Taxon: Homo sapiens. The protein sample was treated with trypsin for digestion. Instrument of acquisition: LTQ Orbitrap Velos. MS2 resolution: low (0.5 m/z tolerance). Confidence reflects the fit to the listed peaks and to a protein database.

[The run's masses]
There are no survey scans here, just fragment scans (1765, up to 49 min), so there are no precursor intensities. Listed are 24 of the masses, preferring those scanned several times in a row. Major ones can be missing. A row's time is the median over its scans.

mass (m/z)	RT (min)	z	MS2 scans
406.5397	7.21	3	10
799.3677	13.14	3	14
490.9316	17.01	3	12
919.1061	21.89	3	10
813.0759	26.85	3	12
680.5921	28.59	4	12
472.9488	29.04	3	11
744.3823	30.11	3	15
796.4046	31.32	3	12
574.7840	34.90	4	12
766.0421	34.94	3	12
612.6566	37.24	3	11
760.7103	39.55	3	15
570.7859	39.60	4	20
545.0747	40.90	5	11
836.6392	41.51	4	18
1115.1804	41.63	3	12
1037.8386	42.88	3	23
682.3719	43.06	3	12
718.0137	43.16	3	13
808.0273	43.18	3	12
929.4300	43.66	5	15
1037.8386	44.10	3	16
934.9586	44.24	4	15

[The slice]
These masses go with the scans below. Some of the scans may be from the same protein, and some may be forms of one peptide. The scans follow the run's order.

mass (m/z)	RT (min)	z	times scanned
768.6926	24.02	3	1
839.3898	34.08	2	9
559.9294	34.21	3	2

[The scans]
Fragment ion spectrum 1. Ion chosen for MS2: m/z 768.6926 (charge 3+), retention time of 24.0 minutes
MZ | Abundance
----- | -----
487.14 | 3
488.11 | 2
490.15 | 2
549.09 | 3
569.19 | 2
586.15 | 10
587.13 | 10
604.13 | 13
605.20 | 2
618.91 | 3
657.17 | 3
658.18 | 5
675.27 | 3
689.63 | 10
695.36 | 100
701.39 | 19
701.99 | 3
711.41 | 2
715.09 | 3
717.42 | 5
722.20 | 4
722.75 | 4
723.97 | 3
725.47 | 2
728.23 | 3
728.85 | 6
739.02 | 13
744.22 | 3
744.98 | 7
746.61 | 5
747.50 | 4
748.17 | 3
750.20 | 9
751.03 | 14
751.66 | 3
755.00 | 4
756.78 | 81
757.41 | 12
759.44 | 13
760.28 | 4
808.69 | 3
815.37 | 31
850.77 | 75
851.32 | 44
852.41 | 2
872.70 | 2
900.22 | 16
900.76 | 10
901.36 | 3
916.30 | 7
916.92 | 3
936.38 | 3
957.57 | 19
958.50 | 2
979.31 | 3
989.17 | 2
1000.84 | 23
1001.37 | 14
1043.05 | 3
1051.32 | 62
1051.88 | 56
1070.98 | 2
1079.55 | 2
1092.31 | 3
Candidates:
1. AMTSNVASVQCDNSDKFPVYK (0.99)
From: Platelet glycoprotein Ib alpha chain (GP1BA, P07359)
Labelled peaks: b6-H2O+ = 586.15, b6+ or b12++ = 604.13, b7+ = 675.27, y19+++ = 701.39, y14++ = 815.37, y15++ = 850.77, y16++ = 900.76, y17++ = 957.57, y18++ = 1000.84, y19++ = 1051.32

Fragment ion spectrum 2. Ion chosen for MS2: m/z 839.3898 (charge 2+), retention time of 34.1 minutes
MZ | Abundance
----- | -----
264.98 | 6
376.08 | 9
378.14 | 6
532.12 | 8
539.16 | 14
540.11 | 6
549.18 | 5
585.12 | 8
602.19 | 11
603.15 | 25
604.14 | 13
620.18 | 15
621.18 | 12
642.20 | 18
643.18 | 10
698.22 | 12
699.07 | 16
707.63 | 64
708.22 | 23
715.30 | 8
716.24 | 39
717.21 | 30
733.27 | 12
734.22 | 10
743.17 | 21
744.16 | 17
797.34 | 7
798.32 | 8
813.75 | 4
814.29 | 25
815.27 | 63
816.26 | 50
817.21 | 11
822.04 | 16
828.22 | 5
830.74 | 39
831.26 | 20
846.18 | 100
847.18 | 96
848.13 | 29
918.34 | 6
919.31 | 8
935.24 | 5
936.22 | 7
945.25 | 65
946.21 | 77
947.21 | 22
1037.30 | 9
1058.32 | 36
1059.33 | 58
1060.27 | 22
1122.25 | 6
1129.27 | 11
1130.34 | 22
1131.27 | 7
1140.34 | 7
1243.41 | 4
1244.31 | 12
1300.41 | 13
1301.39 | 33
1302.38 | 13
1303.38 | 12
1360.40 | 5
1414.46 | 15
Candidates:
1. TYLGNALVCTCYGGSR (0.99)
From: Fibronectin (FN1, P02751)
Labelled peaks: b2+ = 264.98, y4+ = 376.08, b3+ = 378.14, b5-NH3+ = 532.12, y5+ = 539.16, y5+ iso1 = 540.11, b5+ = 549.18, b6-H2O+ = 602.19, b6-NH3+ = 603.15, b6-NH3+ iso1 = 604.14, b6+ = 620.18, y6+ = 642.20, y14-H2O++ = 698.22, y14++ = 707.63, b7-H2O+ = 715.30, b7-NH3+ = 716.24, b7+ = 733.27, y7+ = 743.17, b8-H2O+ = 814.29, b8-NH3+ = 815.27, y8-H2O+ = 828.22, parent-H2O++ = 830.74, parent-NH3++ = 831.26, y8+ = 846.18, b9-NH3+ = 918.34, b9+ = 935.24, y9+ = 945.25, y10+ = 1058.32, b11-NH3+ = 1122.25, y11+ = 1129.27, y12+ = 1243.41, y13+ = 1300.41

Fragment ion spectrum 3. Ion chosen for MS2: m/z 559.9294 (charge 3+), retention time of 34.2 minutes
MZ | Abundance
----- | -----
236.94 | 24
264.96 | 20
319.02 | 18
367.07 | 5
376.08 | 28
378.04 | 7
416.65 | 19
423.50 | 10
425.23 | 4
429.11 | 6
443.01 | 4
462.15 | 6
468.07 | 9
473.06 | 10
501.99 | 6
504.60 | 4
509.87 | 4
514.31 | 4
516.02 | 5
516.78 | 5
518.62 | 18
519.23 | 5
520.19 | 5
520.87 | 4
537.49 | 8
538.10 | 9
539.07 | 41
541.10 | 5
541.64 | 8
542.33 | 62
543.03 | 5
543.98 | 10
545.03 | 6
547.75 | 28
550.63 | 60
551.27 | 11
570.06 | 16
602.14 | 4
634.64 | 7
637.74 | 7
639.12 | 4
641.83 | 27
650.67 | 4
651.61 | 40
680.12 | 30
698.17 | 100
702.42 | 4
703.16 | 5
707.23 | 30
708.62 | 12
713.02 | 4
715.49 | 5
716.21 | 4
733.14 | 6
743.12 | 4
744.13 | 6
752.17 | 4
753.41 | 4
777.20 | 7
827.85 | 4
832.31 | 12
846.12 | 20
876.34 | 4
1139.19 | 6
Same neutral mass as scan 2, at another charge and at about the same time. Shared peaks include that scan's b2+, b3+, b7+, y4+, y5+, y8+ and y14++.
Candidates:
1. TYLGNALVCTCYGGSR (0.99)
From: Fibronectin (FN1, P02751)
Labelled peaks: a2+ = 236.94, b2+ = 264.96, y3+ = 319.02, y4+ = 376.08, b3+ = 378.04, b8++ = 416.65, y8++ = 423.50, b9++ = 468.07, y9++ = 473.06, b10++ = 518.62, y5+ = 539.07, b11++ = 570.06, b6-H2O+ = 602.14, y13-H2O++ = 641.83, y13++ = 650.67, b12++ = 651.61, b13++ = 680.12, y14-H2O++ = 698.17, y14++ = 707.23, b14++ = 708.62, b7-NH3+ = 716.21, b7+ = 733.14, b15++ = 752.17, b8+ = 832.31, y8+ = 846.12

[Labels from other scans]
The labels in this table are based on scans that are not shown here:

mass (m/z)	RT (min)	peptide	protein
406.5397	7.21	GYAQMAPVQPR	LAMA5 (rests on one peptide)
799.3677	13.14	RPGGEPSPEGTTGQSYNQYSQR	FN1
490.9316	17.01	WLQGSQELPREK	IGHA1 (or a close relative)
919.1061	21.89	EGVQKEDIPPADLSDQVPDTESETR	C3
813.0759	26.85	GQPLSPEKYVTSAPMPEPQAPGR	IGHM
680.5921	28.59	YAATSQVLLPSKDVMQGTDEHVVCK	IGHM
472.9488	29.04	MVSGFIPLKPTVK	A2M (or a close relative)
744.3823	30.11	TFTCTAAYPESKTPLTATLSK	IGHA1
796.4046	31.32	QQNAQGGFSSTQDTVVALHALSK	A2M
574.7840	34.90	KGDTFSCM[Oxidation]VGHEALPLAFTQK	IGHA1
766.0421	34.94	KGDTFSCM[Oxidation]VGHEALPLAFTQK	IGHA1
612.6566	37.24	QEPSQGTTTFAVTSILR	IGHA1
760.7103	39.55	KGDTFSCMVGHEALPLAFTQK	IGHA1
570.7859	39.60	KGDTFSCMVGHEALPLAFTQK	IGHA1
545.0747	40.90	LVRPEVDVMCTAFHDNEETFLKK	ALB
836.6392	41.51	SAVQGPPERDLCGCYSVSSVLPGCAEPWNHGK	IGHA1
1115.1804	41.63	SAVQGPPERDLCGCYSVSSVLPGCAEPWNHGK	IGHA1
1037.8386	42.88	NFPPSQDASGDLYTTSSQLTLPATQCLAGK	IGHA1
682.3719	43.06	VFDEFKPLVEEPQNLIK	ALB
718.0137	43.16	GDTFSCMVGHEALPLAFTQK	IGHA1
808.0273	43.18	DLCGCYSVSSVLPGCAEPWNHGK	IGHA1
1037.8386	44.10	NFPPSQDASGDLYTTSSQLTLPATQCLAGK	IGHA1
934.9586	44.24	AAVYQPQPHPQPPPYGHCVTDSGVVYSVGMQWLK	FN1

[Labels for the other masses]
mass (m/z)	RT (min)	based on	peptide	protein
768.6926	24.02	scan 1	AMTSNVASVQCDNSDKFPVYK	GP1BA
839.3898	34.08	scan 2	TYLGNALVCTCYGGSR	FN1
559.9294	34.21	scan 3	TYLGNALVCTCYGGSR	FN1
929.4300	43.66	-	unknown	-